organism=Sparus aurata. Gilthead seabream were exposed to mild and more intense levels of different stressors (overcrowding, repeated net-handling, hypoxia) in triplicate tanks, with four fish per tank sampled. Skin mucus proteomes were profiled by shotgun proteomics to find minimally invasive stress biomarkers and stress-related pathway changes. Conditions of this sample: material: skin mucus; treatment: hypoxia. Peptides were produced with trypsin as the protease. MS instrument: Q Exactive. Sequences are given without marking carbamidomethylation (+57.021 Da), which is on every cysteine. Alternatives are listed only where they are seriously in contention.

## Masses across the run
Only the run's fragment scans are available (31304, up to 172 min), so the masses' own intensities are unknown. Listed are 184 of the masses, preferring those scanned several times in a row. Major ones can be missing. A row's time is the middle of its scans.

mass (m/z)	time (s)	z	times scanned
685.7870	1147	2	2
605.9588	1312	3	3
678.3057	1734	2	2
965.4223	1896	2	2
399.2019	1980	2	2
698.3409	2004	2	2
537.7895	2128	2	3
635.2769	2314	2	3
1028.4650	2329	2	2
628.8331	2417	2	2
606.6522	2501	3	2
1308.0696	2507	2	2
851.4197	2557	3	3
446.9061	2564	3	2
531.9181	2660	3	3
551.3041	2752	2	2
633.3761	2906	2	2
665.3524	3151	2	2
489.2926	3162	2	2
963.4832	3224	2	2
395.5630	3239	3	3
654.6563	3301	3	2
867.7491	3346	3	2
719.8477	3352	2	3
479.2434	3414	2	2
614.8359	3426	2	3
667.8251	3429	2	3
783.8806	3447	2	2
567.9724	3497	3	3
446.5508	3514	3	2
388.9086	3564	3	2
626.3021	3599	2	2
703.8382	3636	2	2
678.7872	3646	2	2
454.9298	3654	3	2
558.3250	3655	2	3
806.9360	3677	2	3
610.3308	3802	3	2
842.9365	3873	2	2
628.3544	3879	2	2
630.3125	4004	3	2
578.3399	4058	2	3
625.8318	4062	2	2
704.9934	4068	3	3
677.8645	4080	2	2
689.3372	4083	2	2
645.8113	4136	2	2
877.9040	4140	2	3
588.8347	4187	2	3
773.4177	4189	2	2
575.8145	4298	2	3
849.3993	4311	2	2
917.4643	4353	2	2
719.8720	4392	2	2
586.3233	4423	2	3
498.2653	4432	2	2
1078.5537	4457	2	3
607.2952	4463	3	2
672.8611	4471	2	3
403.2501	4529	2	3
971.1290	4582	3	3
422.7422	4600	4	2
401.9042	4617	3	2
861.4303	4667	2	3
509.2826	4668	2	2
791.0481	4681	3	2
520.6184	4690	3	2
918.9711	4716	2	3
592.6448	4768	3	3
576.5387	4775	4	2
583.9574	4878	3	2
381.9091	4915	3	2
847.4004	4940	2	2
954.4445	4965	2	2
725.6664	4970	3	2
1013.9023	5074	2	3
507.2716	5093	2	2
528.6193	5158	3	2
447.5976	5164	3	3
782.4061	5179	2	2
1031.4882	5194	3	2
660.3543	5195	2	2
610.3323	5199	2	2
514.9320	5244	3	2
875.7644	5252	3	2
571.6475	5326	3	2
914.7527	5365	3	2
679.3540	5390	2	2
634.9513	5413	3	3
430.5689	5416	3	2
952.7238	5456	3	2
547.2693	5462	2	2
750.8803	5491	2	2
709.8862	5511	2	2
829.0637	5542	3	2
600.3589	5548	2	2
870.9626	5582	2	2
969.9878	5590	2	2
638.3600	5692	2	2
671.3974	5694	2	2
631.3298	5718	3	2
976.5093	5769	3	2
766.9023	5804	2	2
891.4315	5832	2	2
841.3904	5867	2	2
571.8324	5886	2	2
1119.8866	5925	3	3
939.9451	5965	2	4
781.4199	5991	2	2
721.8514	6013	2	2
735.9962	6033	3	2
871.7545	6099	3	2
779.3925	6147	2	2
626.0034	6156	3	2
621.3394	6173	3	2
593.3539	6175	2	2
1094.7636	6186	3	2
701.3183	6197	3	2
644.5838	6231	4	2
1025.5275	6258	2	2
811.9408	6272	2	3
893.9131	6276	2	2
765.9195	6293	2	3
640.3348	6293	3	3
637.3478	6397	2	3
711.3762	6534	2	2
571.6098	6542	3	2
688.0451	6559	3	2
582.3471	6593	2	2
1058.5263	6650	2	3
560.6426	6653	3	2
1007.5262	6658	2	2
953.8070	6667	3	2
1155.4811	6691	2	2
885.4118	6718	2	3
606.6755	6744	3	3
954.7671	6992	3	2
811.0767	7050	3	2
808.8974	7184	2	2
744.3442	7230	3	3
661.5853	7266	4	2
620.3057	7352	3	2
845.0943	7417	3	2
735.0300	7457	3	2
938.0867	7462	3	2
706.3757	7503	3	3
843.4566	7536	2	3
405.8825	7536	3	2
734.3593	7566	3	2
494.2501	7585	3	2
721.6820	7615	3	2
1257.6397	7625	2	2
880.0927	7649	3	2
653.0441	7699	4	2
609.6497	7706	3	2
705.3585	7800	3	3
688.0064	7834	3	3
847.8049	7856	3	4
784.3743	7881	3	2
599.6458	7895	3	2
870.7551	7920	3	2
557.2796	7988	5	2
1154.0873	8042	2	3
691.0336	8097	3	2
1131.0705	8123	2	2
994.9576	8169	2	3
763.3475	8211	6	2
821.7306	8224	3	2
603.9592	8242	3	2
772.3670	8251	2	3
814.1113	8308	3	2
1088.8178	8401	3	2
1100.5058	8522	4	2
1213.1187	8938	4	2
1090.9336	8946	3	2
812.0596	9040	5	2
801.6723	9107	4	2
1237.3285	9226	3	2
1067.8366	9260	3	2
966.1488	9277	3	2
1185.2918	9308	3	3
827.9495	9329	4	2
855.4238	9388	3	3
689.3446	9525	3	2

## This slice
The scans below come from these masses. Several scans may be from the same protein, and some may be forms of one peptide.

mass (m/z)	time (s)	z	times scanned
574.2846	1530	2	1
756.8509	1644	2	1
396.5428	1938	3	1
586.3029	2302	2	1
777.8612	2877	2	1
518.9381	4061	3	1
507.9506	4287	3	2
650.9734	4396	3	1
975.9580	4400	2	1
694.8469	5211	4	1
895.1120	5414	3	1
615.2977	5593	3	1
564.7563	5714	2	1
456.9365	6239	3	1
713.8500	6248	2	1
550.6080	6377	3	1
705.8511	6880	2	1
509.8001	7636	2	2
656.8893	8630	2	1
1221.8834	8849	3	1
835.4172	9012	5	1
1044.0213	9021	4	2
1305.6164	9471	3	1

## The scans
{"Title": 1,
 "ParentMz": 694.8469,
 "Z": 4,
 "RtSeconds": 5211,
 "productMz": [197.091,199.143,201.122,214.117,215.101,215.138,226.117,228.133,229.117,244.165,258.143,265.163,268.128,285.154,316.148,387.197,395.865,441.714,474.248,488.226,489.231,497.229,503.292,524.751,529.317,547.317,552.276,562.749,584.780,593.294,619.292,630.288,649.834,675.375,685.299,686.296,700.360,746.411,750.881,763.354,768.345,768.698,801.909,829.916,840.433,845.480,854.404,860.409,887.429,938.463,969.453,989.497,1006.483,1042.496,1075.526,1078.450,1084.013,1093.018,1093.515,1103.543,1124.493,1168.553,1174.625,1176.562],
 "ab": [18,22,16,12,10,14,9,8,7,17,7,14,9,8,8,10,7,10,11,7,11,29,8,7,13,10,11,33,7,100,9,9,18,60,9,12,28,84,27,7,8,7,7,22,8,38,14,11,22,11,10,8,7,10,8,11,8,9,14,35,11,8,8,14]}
Ranking:
1. VVNAAHTFYN(deam)GTTTLPISDEDRTPR - near certain
Ions assigned: {"b2+": 199.14, "y4++": 265.16, "int(VNA)": 285.15, "int(ISD)": 316.15, "y6++": 387.20, "y10+++": 395.87, "y8++": 488.23, "y4+": 529.32, "y10-NH3++": 584.78, "y10++": 593.29, "b12-NH3++": 630.29, "y11++": 649.83, "y12++": 700.36, "y13++": 750.88, "y15++": 829.92, "b8+": 840.43, "y16++": 887.43, "y18++": 1042.50, "y19-H2O++": 1084.01, "y19++": 1093.02, "y19++ isotope": 1093.52, "y10-NH3+": 1168.55}

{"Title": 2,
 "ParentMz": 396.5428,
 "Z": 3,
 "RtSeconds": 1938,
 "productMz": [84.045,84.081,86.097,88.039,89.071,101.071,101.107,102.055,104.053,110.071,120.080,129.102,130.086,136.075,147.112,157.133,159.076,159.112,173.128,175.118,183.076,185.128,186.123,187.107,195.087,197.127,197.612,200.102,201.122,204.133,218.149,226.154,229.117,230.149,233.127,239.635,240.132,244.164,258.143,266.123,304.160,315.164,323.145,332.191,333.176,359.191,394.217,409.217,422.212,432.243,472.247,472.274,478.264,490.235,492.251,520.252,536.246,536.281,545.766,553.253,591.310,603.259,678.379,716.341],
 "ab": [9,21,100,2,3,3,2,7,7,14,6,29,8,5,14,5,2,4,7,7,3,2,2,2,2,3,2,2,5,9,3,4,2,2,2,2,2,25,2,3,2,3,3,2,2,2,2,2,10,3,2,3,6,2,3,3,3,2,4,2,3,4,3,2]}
Ranking:
1. TKEEDILDPK - near certain
Ions assigned: {"imm. E-H2O": 84.05, "imm. K-NH3": 84.08, "imm. L/I": 86.10, "imm. D": 88.04, "imm. K": 101.11, "imm. E": 102.06, "y1-H2O+": 129.10, "y1-NH3+": 130.09, "y1+": 147.11, "y2-H2O+": 226.15, "b2+": 230.15, "y2+": 244.16, "b3+": 359.19, "y4+": 472.27, "b5+": 603.26, "b6+": 716.34}

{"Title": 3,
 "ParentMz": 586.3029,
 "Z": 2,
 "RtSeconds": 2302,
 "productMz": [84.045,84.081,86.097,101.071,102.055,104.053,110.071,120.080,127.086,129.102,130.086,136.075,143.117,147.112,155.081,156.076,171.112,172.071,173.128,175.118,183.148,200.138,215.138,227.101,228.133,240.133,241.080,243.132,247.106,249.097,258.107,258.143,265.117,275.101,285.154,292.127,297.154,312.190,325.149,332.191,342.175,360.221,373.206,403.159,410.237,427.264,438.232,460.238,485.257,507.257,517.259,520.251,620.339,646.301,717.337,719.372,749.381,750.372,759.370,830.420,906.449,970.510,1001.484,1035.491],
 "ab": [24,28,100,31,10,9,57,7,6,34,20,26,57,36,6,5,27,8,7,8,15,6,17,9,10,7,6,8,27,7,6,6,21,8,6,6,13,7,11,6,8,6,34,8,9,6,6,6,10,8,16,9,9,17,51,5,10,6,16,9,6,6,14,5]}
Ranking:
1. GLGNIAEGSPEK - near certain
Ions assigned: {"imm. E-H2O": 84.05, "imm. K-NH3": 84.08, "imm. L/I": 86.10, "imm. E": 102.06, "y1-H2O+": 129.10, "y1-NH3+": 130.09, "a2+": 143.12, "y1+": 147.11, "b2+": 171.11, "int(GN)": 172.07, "a3+": 200.14, "int(PE)": 227.10, "b3+": 228.13, "int(AEG)": 258.11, "y2-H2O+": 258.14, "int(LGN)": 285.15, "b4-NH3+": 325.15, "b4+": 342.18, "y3+": 373.21, "b5-NH3+": 438.23, "y4+": 460.24, "y5+": 517.26, "y6+": 646.30, "y7+": 717.34, "y8+": 830.42, "y10+": 1001.48}

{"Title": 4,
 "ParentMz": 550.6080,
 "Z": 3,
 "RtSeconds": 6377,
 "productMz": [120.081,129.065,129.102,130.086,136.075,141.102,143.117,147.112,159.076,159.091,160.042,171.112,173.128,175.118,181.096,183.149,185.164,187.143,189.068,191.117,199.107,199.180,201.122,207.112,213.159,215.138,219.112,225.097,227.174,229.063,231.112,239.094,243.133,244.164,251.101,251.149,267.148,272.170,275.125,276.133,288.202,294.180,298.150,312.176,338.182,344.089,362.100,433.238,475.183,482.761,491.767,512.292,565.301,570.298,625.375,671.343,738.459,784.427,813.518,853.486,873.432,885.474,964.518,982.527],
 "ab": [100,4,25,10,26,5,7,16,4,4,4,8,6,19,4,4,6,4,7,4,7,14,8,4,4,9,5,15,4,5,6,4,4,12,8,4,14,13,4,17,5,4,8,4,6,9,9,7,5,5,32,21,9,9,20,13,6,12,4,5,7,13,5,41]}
Ranking:
1. GGMGAFFPTLTHTGGAK - near certain
Ions assigned: {"imm. F": 120.08, "int(GA)": 129.07, "y1-H2O+": 129.10, "y1-NH3+": 130.09, "y1+": 147.11, "int(TG)": 159.08, "int(PT-CO)": 171.11, "int(PT-H2O)": 181.10, "int(TL-CO)": 187.14, "int(GM)": 189.07, "int(AF-CO)": 191.12, "int(PT)": 199.11, "y2-NH3+": 201.12, "int(TL)": 215.14, "int(AF)": 219.11, "int(GAF)": 276.13, "y5+": 433.24, "y10-H2O++": 482.76, "y10++": 491.77, "y11++": 565.30, "y6+": 570.30, "y7+": 671.34, "y8+": 784.43, "y9+": 885.47, "y10-H2O+": 964.52, "y10+": 982.53}

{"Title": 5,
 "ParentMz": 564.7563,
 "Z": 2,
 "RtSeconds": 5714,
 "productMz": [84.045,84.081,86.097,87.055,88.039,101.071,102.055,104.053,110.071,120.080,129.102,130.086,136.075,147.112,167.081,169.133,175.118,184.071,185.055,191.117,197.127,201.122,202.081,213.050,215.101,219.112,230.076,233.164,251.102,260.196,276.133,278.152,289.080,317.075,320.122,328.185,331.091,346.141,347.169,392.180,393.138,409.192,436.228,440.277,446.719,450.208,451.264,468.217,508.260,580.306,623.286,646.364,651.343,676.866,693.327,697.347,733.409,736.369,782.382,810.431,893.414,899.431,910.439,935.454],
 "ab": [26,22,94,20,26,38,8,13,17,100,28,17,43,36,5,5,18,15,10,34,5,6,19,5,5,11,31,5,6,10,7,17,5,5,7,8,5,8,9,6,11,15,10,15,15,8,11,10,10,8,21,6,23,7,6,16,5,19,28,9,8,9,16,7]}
Ranking:
1. NDYLDVMMK - near certain
Ions assigned: {"imm. K-NH3": 84.08, "imm. L/I": 86.10, "a1+": 87.06, "imm. D": 88.04, "imm. M": 104.05, "y1-H2O+": 129.10, "y1-NH3+": 130.09, "imm. Y": 136.08, "y1+": 147.11, "a2+": 202.08, "b2-NH3+": 213.05, "b2+": 230.08, "y2+": 278.15, "int(LDV)": 328.19, "int(DVM)": 346.14, "int(DYL)": 392.18, "b3+": 393.14, "y3+": 409.19, "y4+": 508.26, "y5+": 623.29, "y6+": 736.37, "y7+": 899.43}

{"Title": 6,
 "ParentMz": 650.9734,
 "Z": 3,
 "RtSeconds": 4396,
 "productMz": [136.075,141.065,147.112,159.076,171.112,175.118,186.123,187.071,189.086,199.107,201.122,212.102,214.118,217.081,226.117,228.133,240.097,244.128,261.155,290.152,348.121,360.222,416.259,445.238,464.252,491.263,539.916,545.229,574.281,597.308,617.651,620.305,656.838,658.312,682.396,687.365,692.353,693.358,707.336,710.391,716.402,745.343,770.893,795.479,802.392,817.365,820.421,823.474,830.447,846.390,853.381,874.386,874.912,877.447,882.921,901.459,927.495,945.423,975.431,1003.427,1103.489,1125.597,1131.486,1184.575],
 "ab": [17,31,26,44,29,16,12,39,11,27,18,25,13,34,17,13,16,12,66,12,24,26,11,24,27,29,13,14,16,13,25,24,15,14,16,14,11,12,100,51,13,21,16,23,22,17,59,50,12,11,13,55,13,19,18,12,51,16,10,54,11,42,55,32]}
Ranking:
1. GESDRLSEEQLSEMVNK - near certain
Ions assigned: {"y1+": 147.11, "a2+": 159.08, "int(VN-CO)": 186.12, "b2+": 187.07, "int(ES-CO)": 189.09, "int(LS)": 201.12, "int(VN)": 214.12, "int(ES)": 217.08, "y2-NH3+": 244.13, "y2+": 261.16, "int(SEM)": 348.12, "y3+": 360.22, "y4+": 491.26, "b5+": 545.23, "y5+": 620.31, "b6+": 658.31, "y6+": 707.34, "b7+": 745.34, "y7+": 820.42, "a8+": 846.39, "b8+": 874.39, "y15++": 882.92, "a9+": 975.43, "b9+": 1003.43, "a10+": 1103.49, "b10+": 1131.49}
Probably co-isolated: NRQPTIIPTPNSNVAIGR, charge 3, m/z 650.03; its peaks: y1+ 175.12, y4+ 416.26, b5+ 597.31, b6+ 710.39, y7+ 716.40, b7+ 823.47, y8+ 830.45, y9+ 927.50, y11+ 1125.60

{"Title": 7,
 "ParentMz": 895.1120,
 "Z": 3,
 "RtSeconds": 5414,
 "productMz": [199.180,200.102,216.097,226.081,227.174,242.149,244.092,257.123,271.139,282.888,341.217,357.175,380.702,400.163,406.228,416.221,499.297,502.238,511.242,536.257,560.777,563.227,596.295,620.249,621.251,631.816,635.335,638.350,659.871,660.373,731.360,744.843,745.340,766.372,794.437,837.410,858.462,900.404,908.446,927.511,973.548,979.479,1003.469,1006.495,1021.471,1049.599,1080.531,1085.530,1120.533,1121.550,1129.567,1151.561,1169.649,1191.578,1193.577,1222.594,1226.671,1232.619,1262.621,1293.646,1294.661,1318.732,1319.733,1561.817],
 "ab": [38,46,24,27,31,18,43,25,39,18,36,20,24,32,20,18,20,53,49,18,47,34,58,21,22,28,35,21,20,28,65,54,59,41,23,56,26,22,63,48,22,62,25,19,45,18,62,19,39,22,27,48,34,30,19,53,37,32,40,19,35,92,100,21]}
Ranking:
1. AAQHQANQTAVAAQAAATAAAMTQSTAK - near certain
Ions assigned: {"int(AQ)": 200.10, "int(QS)": 216.10, "int(AVA)": 242.15, "b3+": 271.14, "y4+": 406.23, "b10-H2O++": 502.24, "b10++": 511.24, "b5+": 536.26, "b11++": 560.78, "b12++": 596.30, "b13++": 631.82, "y6+": 635.34, "b15++": 731.36, "y7+": 766.37, "y8+": 837.41, "y9+": 908.45, "y10+": 979.48, "b10-H2O+": 1003.47, "b10+": 1021.47, "y11+": 1080.53, "b11+": 1120.53, "y24-H2O++": 1129.57, "y12+": 1151.56, "b12+": 1191.58, "y13+": 1222.59, "b13+": 1262.62, "y14+": 1293.65}

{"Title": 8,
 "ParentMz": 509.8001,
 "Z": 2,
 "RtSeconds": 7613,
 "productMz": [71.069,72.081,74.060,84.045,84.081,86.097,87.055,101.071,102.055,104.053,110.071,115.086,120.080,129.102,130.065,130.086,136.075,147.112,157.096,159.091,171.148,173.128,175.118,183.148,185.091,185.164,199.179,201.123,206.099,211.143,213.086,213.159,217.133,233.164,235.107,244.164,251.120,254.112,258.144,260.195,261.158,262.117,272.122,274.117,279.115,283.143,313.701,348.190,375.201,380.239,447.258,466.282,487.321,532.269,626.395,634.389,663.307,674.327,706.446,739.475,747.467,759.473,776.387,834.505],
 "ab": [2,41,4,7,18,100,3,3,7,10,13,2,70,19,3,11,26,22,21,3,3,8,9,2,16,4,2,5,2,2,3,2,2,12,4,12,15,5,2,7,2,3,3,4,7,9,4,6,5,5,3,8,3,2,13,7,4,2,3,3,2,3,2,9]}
Ranking:
1. SPSIFNLLK - near certain
Ions assigned: {"imm. K-NH3": 84.08, "imm. L/I": 86.10, "imm. N": 87.06, "imm. F": 120.08, "y1-H2O+": 129.10, "y1-NH3+": 130.09, "y1+": 147.11, "a2+": 157.10, "int(SI-CO)": 173.13, "b2+": 185.09, "int(SI)": 201.12, "int(IF-CO)": 233.16, "y4++": 244.16, "b3-H2O+": 254.11, "y2+": 260.20, "int(IF)": 261.16, "int(FN)": 262.12, "b3+": 272.12, "int(SIF)": 348.19, "int(IFN)": 375.20, "y8++": 466.28, "y4+": 487.32, "b5+": 532.27, "y5+": 634.39, "y6+": 747.47, "y7+": 834.51}

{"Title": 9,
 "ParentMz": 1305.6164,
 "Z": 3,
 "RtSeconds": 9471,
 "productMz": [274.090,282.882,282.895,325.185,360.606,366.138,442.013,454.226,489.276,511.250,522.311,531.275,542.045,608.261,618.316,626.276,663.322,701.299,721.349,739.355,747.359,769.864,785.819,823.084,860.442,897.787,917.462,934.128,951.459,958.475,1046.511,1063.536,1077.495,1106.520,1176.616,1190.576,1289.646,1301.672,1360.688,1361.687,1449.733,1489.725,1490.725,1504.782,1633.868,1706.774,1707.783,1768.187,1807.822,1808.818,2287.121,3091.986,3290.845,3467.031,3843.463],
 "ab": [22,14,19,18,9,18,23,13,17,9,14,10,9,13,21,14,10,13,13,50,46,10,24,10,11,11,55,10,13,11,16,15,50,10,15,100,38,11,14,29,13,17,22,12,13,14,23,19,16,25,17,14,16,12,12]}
Ranking:
1. DLGPNELPNIINTLQEWCTGCEAVLCGIEEQVSR - near certain
Ions assigned: {"int(LPN)": 325.19, "int(PNEL)": 454.23, "y4+": 489.28, "b6-H2O+": 608.26, "y5+": 618.32, "b6+": 626.28, "b7-H2O+": 721.35, "b7+": 739.36, "y6+": 747.36, "y7+": 860.44, "y8+": 917.46, "b10-NH3+": 1046.51, "b10+": 1063.54, "y9+": 1077.50, "b11+": 1176.62, "y10+": 1190.58, "y11+": 1289.65, "y12+": 1360.69, "y13+": 1489.73, "y13+ isotope": 1490.73, "b14+": 1504.78, "y15+": 1706.77, "y15+ isotope": 1707.78, "y16+": 1807.82, "y16+ isotope": 1808.82}

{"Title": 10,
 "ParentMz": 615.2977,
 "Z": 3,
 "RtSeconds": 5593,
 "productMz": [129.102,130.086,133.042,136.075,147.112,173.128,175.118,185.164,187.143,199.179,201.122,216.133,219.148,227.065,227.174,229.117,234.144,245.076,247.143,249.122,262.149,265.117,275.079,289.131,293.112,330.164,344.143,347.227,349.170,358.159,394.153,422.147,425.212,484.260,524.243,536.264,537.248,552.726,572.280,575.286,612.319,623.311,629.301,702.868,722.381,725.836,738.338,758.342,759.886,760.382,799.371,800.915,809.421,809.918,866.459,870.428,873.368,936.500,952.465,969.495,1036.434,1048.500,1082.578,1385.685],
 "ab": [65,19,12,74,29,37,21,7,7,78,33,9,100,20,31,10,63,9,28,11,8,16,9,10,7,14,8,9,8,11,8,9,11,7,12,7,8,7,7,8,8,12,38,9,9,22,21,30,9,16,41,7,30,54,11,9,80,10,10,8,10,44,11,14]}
Ranking:
1. FVFGGCKPNDNNFLSK - very likely
Ions assigned: {"y1-H2O+": 129.10, "y1-NH3+": 130.09, "imm. C(cam)": 133.04, "y1+": 147.11, "y2-H2O+": 216.13, "a2+": 219.15, "y2+": 234.14, "b2+": 247.14, "int(GGC)": 275.08, "y3+": 347.23, "int(FGGC)": 422.15, "y6+": 722.38, "y13++": 725.84, "y14++": 799.37, "y9+": 1048.50}

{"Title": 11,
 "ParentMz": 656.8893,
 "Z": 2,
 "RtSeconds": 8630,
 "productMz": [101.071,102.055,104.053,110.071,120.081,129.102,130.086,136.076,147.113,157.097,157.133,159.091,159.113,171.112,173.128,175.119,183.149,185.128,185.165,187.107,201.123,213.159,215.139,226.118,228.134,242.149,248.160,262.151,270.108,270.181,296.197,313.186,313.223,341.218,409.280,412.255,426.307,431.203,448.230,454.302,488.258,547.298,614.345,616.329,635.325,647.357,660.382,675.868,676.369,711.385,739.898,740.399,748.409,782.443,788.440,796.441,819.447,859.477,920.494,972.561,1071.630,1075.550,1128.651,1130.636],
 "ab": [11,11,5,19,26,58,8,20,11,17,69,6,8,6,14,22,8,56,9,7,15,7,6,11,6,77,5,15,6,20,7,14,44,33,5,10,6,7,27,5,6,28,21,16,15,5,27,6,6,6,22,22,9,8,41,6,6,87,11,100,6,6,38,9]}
Ranking:
1. ALGVLAQLVWSR - near certain
Ions assigned: {"imm. Q": 101.07, "a2+": 157.13, "imm. W": 159.09, "int(LG)": 171.11, "y1+": 175.12, "b2+": 185.13, "int(VL-CO)": 185.17, "int(VL)": 213.16, "b3+": 242.15, "y2+": 262.15, "int(LGV)": 270.18, "int(LAQ)": 313.19, "a4+": 313.22, "b4+": 341.22, "int(VLAQ)": 412.26, "a5+": 426.31, "y3-NH3+": 431.20, "y3+": 448.23, "b5+": 454.30, "y4+": 547.30, "y5+": 660.38, "y6+": 788.44, "y7+": 859.48, "y8+": 972.56, "y9+": 1071.63, "y10+": 1128.65}
Probably co-isolated: GVSVTVLSPPITALFQGQR, charge 3, m/z 657.37; its peaks: b2+ 157.10, y4+ 488.26, y5+ 635.33, y6+ 748.41, y7+ 819.45, y8+ 920.49, y10+ 1130.64

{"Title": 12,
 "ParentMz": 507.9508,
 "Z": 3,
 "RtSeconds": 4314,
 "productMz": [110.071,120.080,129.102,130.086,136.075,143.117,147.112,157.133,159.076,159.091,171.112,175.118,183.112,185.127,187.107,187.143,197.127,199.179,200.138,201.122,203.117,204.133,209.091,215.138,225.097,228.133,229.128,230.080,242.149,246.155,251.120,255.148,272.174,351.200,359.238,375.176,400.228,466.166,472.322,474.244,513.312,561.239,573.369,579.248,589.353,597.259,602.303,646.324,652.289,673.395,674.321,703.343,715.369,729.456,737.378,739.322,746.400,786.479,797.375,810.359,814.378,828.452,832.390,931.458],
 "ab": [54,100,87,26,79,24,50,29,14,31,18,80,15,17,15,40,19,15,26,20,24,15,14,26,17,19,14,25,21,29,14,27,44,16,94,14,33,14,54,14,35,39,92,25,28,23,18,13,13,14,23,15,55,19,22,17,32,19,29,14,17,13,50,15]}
Ranking:
1. EPNTHITGVTLLAR - near certain
Ions assigned: {"imm. H": 110.07, "y1+": 175.12, "b2-H2O+": 209.09, "y2-NH3+": 229.13, "y2+": 246.16, "y3+": 359.24, "y4+": 472.32, "b5-H2O+": 561.24, "y5+": 573.37, "b5+": 579.25, "b6-H2O+": 674.32, "y7+": 729.46, "b8-H2O+": 832.39, "b9-H2O+": 931.46}

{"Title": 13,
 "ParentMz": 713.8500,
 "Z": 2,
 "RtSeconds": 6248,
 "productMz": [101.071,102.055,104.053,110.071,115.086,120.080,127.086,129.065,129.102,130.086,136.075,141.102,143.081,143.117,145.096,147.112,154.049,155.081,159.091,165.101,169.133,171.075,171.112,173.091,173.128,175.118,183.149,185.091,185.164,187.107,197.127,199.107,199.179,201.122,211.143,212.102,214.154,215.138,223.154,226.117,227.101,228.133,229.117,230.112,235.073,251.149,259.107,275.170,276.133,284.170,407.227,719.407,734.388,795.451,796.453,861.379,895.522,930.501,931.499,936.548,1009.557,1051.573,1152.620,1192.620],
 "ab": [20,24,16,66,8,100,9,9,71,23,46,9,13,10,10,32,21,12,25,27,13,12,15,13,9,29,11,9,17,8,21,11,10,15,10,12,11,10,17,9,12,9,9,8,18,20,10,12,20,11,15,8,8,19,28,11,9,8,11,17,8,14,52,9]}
Ranking:
1. SM(ox)STDGLMTLVGAK - very likely
Ions assigned: {"imm. M": 104.05, "y1-H2O+": 129.10, "y1-NH3+": 130.09, "y1+": 147.11, "b2-CH4SO+": 171.08, "y2-NH3+": 201.12, "b2+": 235.07, "y3+": 275.17, "y7+": 719.41, "y12+": 1192.62}

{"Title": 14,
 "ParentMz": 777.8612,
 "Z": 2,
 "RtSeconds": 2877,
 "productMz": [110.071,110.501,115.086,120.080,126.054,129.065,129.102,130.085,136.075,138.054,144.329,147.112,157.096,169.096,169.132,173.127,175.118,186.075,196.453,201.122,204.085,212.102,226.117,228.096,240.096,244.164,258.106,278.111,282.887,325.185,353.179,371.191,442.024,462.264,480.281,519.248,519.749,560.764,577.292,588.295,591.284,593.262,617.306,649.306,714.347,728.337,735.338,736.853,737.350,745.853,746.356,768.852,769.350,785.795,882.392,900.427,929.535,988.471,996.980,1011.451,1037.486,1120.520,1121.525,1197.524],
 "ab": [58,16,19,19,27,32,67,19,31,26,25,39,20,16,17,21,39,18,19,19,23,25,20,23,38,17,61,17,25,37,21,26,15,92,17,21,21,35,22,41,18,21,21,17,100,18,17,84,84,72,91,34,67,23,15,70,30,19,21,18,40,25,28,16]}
Ranking:
1. EQIM(ox)HWHDSLSR - near certain
Ions assigned: {"imm. H": 110.07, "y1+": 175.12, "b2-H2O+": 240.10, "b2+": 258.11, "b3-H2O+": 353.18, "b3+": 371.19, "y4+": 462.26, "y8++": 519.25, "y8++ isotope": 519.75, "y5+": 577.29, "b5-CH4SO+": 591.28, "y10-CH4SO++": 617.31, "y10++": 649.31, "y6+": 714.35, "p-CH4SO++": 745.85, "p-CH4SO++ isotope": 746.36, "p-H2O++": 768.85, "p-NH3++": 769.35, "y7+": 900.43, "y8+": 1037.49, "y9-CH4SO+": 1120.52, "y9-CH4SO+ isotope": 1121.53}

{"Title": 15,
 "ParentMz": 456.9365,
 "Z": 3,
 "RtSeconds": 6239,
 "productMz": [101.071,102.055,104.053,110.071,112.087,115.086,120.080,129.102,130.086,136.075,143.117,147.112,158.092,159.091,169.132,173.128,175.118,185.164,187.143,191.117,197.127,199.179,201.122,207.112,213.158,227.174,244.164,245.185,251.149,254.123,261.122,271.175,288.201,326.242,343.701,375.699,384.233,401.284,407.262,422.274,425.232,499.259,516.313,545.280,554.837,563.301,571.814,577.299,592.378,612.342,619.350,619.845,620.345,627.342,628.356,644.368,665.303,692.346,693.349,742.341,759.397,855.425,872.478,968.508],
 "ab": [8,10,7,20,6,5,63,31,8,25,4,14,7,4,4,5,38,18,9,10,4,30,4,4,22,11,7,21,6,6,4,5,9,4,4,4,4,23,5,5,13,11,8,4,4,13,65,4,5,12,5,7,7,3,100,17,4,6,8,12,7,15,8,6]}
Ranking:
1. ILNRIDQDILR - near certain
Ions assigned: {"imm. Q": 101.07, "imm. R-NH3": 112.09, "y1-NH3+": 158.09, "y1+": 175.12, "a2+": 199.18, "b2+": 227.17, "y2-NH3+": 271.18, "y2+": 288.20, "int(LNR)": 384.23, "y3+": 401.28, "int(NRID)": 499.26, "y4+": 516.31, "y9-NH3++": 563.30, "y9++": 571.81, "y10-H2O++": 619.35, "y10-NH3++": 619.85, "y10-NH3++ isotope": 620.35, "y5-NH3+": 627.34, "y10++": 628.36, "y5+": 644.37, "y6+": 759.40, "y7+": 872.48, "b8+": 968.51}

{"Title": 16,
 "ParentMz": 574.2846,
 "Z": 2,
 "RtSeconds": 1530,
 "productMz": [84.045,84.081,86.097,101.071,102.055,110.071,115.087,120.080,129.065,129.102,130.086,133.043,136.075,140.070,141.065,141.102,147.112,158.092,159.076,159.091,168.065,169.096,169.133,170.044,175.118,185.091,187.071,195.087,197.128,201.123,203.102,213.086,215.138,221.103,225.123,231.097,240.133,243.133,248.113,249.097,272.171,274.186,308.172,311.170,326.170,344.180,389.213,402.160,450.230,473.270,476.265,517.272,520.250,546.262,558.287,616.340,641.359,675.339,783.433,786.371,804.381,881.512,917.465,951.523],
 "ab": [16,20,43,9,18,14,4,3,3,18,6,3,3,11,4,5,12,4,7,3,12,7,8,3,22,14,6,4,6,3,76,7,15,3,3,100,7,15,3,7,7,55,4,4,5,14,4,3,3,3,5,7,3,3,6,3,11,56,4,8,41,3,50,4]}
Ranking:
1. TELETGQDVR - near certain
Ions assigned: {"imm. E-H2O": 84.05, "imm. L/I": 86.10, "imm. Q": 101.07, "imm. E": 102.06, "int(TG-H2O)": 141.07, "y1-NH3+": 158.09, "int(TG)": 159.08, "y1+": 175.12, "a2+": 203.10, "b2-H2O+": 213.09, "int(EL-CO)": 215.14, "int(EL-H2O)": 225.12, "b2+": 231.10, "int(EL)": 243.13, "y2+": 274.19, "b3-H2O+": 326.17, "b3+": 344.18, "y3+": 389.21, "int(TGQD)": 402.16, "y8-H2O++": 450.23, "y4+": 517.27, "y6+": 675.34, "y7-H2O+": 786.37, "y7+": 804.38, "y8+": 917.47}

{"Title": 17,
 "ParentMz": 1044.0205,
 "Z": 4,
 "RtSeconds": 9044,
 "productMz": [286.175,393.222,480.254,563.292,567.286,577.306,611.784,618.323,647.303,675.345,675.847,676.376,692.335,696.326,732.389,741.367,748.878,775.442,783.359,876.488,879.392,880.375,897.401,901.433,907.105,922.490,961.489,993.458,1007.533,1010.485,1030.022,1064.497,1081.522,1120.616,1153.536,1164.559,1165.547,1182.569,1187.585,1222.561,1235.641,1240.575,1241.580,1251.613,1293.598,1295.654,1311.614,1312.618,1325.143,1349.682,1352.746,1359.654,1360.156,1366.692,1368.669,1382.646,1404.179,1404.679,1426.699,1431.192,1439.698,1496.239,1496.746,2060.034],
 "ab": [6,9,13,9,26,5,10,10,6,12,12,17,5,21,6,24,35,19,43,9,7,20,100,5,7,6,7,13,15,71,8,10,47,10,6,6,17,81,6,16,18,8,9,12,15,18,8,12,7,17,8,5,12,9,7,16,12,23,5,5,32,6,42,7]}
Ranking:
1. AALPSHVVTMLDNFPTNLHPMSQFSAAITALNSESSFAR - near certain
Ions assigned: {"int(AIT)": 286.18, "y3+": 393.22, "y4+": 480.25, "int(PTNLH)": 563.29, "y5+": 567.29, "b6+": 577.31, "b12++": 618.32, "b13++": 675.35, "b13++ isotope": 675.85, "b7+": 676.38, "y6+": 696.33, "b14++": 748.88, "b8+": 775.44, "y7+": 783.36, "b9+": 876.49, "y8-H2O+": 879.39, "y8-NH3+": 880.38, "y8+": 897.40, "b18++": 961.49, "y9-NH3+": 993.46, "b10+": 1007.53, "y9+": 1010.49, "b19++": 1030.02, "y10-NH3+": 1064.50, "y10+": 1081.52, "b11+": 1120.62, "y11-H2O+": 1164.56, "y11-NH3+": 1165.55, "y11+": 1182.57, "b22++": 1187.59, "b12+": 1235.64, "b23++": 1251.61, "y12+": 1295.65, "b24++": 1325.14, "b13+": 1349.68, "b25-H2O++": 1359.65, "b25-NH3++": 1360.16, "y13+": 1366.69, "b25++": 1368.67, "b26++": 1404.18, "b26++ isotope": 1404.68, "b27-NH3++": 1431.19, "b27++": 1439.70, "b28++": 1496.24, "b14+": 1496.75}

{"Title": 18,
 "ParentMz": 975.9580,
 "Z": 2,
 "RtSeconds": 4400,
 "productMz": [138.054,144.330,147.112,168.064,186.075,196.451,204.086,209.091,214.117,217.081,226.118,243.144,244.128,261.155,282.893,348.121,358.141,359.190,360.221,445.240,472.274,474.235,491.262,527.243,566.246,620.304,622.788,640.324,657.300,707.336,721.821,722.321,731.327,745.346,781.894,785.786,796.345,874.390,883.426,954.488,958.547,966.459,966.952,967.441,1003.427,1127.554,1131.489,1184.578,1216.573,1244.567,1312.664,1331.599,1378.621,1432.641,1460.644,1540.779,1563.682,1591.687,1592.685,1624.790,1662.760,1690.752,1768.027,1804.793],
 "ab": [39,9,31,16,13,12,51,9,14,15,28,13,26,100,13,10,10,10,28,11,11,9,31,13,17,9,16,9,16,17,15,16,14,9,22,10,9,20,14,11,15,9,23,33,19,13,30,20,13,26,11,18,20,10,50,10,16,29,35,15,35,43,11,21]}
Same neutral mass as scan 6, at another charge and at about the same time. Shared peaks include scan 6's b9+, b10+, y1+, y2+, y3+, y4+, y5+ and y6+.
Ranking:
1. GESDRLSEEQLSEMVNK - near certain
Ions assigned: {"y1+": 147.11, "int(VN)": 214.12, "int(ES)": 217.08, "y2-H2O+": 243.14, "y2-NH3+": 244.13, "y2+": 261.16, "int(SEM)": 348.12, "y3+": 360.22, "y4-NH3+": 474.24, "y4+": 491.26, "b10++": 566.25, "y5+": 620.30, "b11++": 622.79, "b12-H2O++": 657.30, "y6+": 707.34, "b13-H2O++": 721.82, "b13-H2O++ isotope": 722.32, "b7+": 745.35, "y13++": 781.89, "b14++": 796.35, "b8+": 874.39, "p-H2O++": 966.95, "p-NH3++": 967.44, "b9+": 1003.43, "b10+": 1131.49, "a11+": 1216.57, "b11+": 1244.57, "b12+": 1331.60, "a13+": 1432.64, "b13+": 1460.64, "a14+": 1563.68, "b14+": 1591.69, "b14+ isotope": 1592.69, "a15+": 1662.76, "b15+": 1690.75, "b16+": 1804.79}

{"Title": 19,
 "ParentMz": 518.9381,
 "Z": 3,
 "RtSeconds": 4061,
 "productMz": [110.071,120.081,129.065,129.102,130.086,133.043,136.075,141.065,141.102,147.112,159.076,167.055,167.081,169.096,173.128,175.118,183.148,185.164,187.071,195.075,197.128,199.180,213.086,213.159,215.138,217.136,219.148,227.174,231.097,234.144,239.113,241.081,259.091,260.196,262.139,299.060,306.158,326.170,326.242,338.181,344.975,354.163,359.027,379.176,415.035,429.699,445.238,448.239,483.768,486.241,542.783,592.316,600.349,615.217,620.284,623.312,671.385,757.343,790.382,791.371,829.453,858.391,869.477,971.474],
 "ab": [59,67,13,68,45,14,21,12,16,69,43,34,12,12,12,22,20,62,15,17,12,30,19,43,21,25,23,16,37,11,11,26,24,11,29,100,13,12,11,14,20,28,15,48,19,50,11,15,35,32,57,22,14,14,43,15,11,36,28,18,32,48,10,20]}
Ranking:
1. EELVLLTHGDSVDK - near certain
Ions assigned: {"imm. H": 110.07, "y1-H2O+": 129.10, "y1-NH3+": 130.09, "y1+": 147.11, "a2+": 231.10, "b2-H2O+": 241.08, "b2+": 259.09, "y2+": 262.14, "int(LVL)": 326.24, "b3-H2O+": 354.16, "y7++": 379.18, "y8++": 429.70, "y4+": 448.24, "y9++": 486.24, "y10++": 542.78, "y11++": 592.32, "y6+": 620.28, "y7+": 757.34, "y8+": 858.39, "y9+": 971.47}
Probably co-isolated: CTTDHISAAGPWLK, charge 3, m/z 519.59; its peaks: y2+ 260.20, y5+ 600.35, b5+ 615.22, y6+ 671.39, y8+ 829.45

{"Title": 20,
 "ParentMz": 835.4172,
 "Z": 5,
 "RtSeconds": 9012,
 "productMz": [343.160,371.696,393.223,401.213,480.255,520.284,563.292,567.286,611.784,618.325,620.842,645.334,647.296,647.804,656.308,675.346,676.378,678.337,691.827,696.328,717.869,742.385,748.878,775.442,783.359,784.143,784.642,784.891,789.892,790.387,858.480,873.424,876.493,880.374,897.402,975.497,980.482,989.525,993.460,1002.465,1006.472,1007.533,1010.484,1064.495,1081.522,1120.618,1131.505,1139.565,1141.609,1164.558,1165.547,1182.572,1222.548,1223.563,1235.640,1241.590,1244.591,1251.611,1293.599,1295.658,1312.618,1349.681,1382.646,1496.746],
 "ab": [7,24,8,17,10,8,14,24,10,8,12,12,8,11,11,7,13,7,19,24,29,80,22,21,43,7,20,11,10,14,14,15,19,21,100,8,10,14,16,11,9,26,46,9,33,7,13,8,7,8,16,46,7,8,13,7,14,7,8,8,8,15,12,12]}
Same neutral mass as scan 17, at another charge. Recurring here: scan 17's y5+, y6+, y7+, y8+, y9+, y10+, y11+ and y12+.
Ranking:
1. AALPSHVVTMLDNFPTNLHPMSQFSAAITALNSESSFAR - near certain
Ions assigned: {"int(LDN)": 343.16, "y3+": 393.22, "y4+": 480.26, "int(PSHVV)": 520.28, "int(PTNLH)": 563.29, "y5+": 567.29, "b12++": 618.33, "b13++": 675.35, "b7+": 676.38, "y6+": 696.33, "b14++": 748.88, "b8+": 775.44, "y7+": 783.36, "b9-H2O+": 858.48, "b9+": 876.49, "y8-NH3+": 880.37, "y8+": 897.40, "b10-H2O+": 989.53, "y9-NH3+": 993.46, "b10+": 1007.53, "y9+": 1010.48, "y10-NH3+": 1064.50, "y10+": 1081.52, "b11+": 1120.62, "y11-H2O+": 1164.56, "y11-NH3+": 1165.55, "y11+": 1182.57, "b12+": 1235.64, "b23++": 1251.61, "y12+": 1295.66, "b13+": 1349.68, "b14+": 1496.75}

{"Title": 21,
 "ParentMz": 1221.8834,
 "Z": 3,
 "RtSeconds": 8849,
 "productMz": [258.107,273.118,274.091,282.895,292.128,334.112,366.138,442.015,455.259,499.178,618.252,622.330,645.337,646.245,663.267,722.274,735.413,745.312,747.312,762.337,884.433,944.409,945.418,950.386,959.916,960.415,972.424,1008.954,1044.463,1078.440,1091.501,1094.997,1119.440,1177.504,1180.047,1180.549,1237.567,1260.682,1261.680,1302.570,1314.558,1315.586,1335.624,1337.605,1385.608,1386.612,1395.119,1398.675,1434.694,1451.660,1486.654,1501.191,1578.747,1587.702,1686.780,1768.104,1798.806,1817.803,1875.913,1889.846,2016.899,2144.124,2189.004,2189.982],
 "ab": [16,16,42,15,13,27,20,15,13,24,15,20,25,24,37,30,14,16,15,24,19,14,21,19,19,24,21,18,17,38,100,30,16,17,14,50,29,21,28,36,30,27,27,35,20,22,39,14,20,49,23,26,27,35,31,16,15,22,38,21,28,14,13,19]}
Ranking:
1. SGQENFVLDAEDAVTAGAAMVTTAHVQLDEECER - very likely
Ions assigned: {"int(QE)": 258.11, "b3+": 273.12, "b5-NH3+": 499.18, "b6-NH3+": 646.25, "b6+": 663.27, "y5+": 722.27, "b7-NH3+": 745.31, "b7+": 762.34, "y7+": 950.39, "b9-H2O+": 972.42, "y18++": 1008.95, "y19++": 1044.46, "y8+": 1078.44, "y20++": 1095.00, "y9+": 1177.50, "y22++": 1180.05, "y23++": 1237.57, "y10+": 1314.56, "y25++": 1337.61, "y11+": 1385.61, "y26-NH3++": 1386.61, "y26++": 1395.12, "y27++": 1451.66, "y12+": 1486.65, "y28++": 1501.19, "y13+": 1587.70, "y14+": 1686.78, "y15+": 1817.80, "y18+": 2016.90, "y20+": 2189.00}

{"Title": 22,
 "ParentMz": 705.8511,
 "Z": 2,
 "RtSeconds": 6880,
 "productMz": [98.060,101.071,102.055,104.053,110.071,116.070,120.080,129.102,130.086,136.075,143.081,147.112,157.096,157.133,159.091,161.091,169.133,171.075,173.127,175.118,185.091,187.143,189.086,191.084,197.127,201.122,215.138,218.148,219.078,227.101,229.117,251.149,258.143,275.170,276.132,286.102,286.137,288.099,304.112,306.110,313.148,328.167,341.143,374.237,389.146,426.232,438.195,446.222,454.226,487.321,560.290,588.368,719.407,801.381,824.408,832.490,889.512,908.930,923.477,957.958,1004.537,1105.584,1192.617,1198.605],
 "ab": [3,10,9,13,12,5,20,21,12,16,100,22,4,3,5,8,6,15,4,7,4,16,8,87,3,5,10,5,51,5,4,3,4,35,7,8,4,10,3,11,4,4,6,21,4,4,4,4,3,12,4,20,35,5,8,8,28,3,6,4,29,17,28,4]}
Relative to scan 13, the neutral mass is about 16.00 Da lighter. The peaks in common include scan 13's y1+, y3+, y7+ and y12+. Shifted by that mass: scan 13's b2+ to 219.08.
Ranking:
1. SMSTDGLMTLVGAK - near certain
Ions assigned: {"imm. M": 104.05, "y1-H2O+": 129.10, "y1-NH3+": 130.09, "y1+": 147.11, "int(VG)": 157.10, "int(ST-CO)": 161.09, "int(ST-H2O)": 171.08, "int(TL-CO)": 187.14, "int(ST)": 189.09, "a2+": 191.08, "int(TL-H2O)": 197.13, "y2-NH3+": 201.12, "int(TL)": 215.14, "y2+": 218.15, "b2+": 219.08, "y3-NH3+": 258.14, "y3+": 275.17, "int(STD-H2O)": 286.10, "int(DGL)": 286.14, "b3-H2O+": 288.10, "int(STD)": 304.11, "b3+": 306.11, "y4+": 374.24, "b4-H2O+": 389.15, "y5+": 487.32, "y6+": 588.37, "y7+": 719.41, "y8+": 832.49, "y9+": 889.51, "y10+": 1004.54, "y11+": 1105.58, "y12+": 1192.62}

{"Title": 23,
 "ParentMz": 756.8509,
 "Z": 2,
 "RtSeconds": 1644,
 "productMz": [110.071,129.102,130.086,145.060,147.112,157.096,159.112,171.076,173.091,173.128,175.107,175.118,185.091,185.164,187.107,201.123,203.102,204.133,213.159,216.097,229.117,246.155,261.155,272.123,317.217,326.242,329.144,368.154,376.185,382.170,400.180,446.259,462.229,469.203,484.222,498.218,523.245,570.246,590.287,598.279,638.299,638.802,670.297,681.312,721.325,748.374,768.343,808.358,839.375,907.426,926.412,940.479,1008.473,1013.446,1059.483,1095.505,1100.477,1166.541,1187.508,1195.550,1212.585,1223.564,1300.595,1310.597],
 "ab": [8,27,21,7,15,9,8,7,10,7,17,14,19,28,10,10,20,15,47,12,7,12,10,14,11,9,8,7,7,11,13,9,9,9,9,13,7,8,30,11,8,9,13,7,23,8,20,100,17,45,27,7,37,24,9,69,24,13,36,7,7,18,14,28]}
Ranking:
1. TTSGASTVSMGASEAR - near certain
Ions assigned: {"int(SG)": 145.06, "int(VS-CO)": 159.11, "int(TV-CO)": 173.13, "a2+": 175.11, "y1+": 175.12, "b2-H2O+": 185.09, "int(VS)": 187.11, "int(TV)": 201.12, "b2+": 203.10, "int(SGA)": 216.10, "y2+": 246.16, "b3-H2O+": 272.12, "b4-H2O+": 329.14, "b5-H2O+": 400.18, "y4+": 462.23, "y6+": 590.29, "y7+": 721.33, "y8+": 808.36, "y9+": 907.43, "y10+": 1008.47, "y11+": 1095.51, "y12+": 1166.54, "y13+": 1223.56, "y14+": 1310.60}

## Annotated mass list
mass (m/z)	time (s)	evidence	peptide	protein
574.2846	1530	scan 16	TELETGQDVR	ARPIN
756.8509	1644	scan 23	TTSGASTVSMGASEAR	TP63
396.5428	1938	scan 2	TKEEDILDPK	mroh1
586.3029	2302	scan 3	GLGNIAEGSPEK	mroh1
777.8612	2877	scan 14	EQIM(ox)HWHDSLSR	SERPINA4
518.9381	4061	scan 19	EELVLLTHGDSVDK	GMPS
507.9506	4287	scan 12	EPNTHITGVTLLAR	mroh1
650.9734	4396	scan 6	GESDRLSEEQLSEMVNK	ARPIN
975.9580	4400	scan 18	GESDRLSEEQLSEMVNK	ARPIN
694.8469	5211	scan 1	VVNAAHTFYN(deam)GTTTLPISDEDRTPR	GMPS
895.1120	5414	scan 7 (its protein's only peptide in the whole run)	AAQHQANQTAVAAQAAATAAAMTQSTAK	MBNL2 (rests on one peptide)
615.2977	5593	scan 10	FVFGGCKPNDNNFLSK	Serine peptidase inhibitor, Kunitz type 1 b (A0A671TUN6)
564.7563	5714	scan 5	NDYLDVMMK	PDIA6
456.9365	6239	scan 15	ILNRIDQDILR	mroh1
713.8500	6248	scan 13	SM(ox)STDGLMTLVGAK	Citrate synthase (A0A0B4KJH3)
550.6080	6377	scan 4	GGMGAFFPTLTHTGGAK	fga
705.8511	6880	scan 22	SMSTDGLMTLVGAK	Citrate synthase (A0A0B4KJH3)
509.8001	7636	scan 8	SPSIFNLLK	mroh1
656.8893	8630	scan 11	ALGVLAQLVWSR	Citrate synthase (A0A0B4KJH3)
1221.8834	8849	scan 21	SGQENFVLDAEDAVTAGAAMVTTAHVQLDEECER	Serine peptidase inhibitor, Kunitz type 1 b (A0A671TUN6)
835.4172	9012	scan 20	AALPSHVVTMLDNFPTNLHPMSQFSAAITALNSESSFAR	Citrate synthase (A0A0B4KJH3)
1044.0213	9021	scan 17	AALPSHVVTMLDNFPTNLHPMSQFSAAITALNSESSFAR	Citrate synthase (A0A0B4KJH3)
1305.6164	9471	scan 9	DLGPNELPNIINTLQEWCTGCEAVLCGIEEQVSR	COPS7A

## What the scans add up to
- Scans 1 and 19: 2 peptides of GMP synthase [glutamine-hydrolyzing] (GMPS, A0A671YAN0). These scans cover residues 143-156 and 293-317 of its 690 residues.
- Scans 2, 3, 8, 12 and 15: 5 peptides of Maestro heat-like repeat family member 1 (mroh1, A0A671WT89). These scans cover residues 718-726, 756-766, 887-896, 1297-1310 and 1386-1397 of its 1636 residues.
- Scans 6, 16 and 18: 2 peptides of Arpin (ARPIN, A0A671VWE3). These scans cover residues 106-122 and 150-159 of its 225 residues.
- Scans 10 and 21: 2 peptides of Serine peptidase inhibitor, Kunitz type 1 b (LOC115573527, A0A671TUN6). These scans cover residues 41-74 and 269-284 of its 504 residues.
- Scans 11, 13, 17, 20 and 22: 3 peptides of Citrate synthase (CS, A0A0B4KJH3). These scans cover residues 148-186, 432-443 and 454-467 of its 469 residues.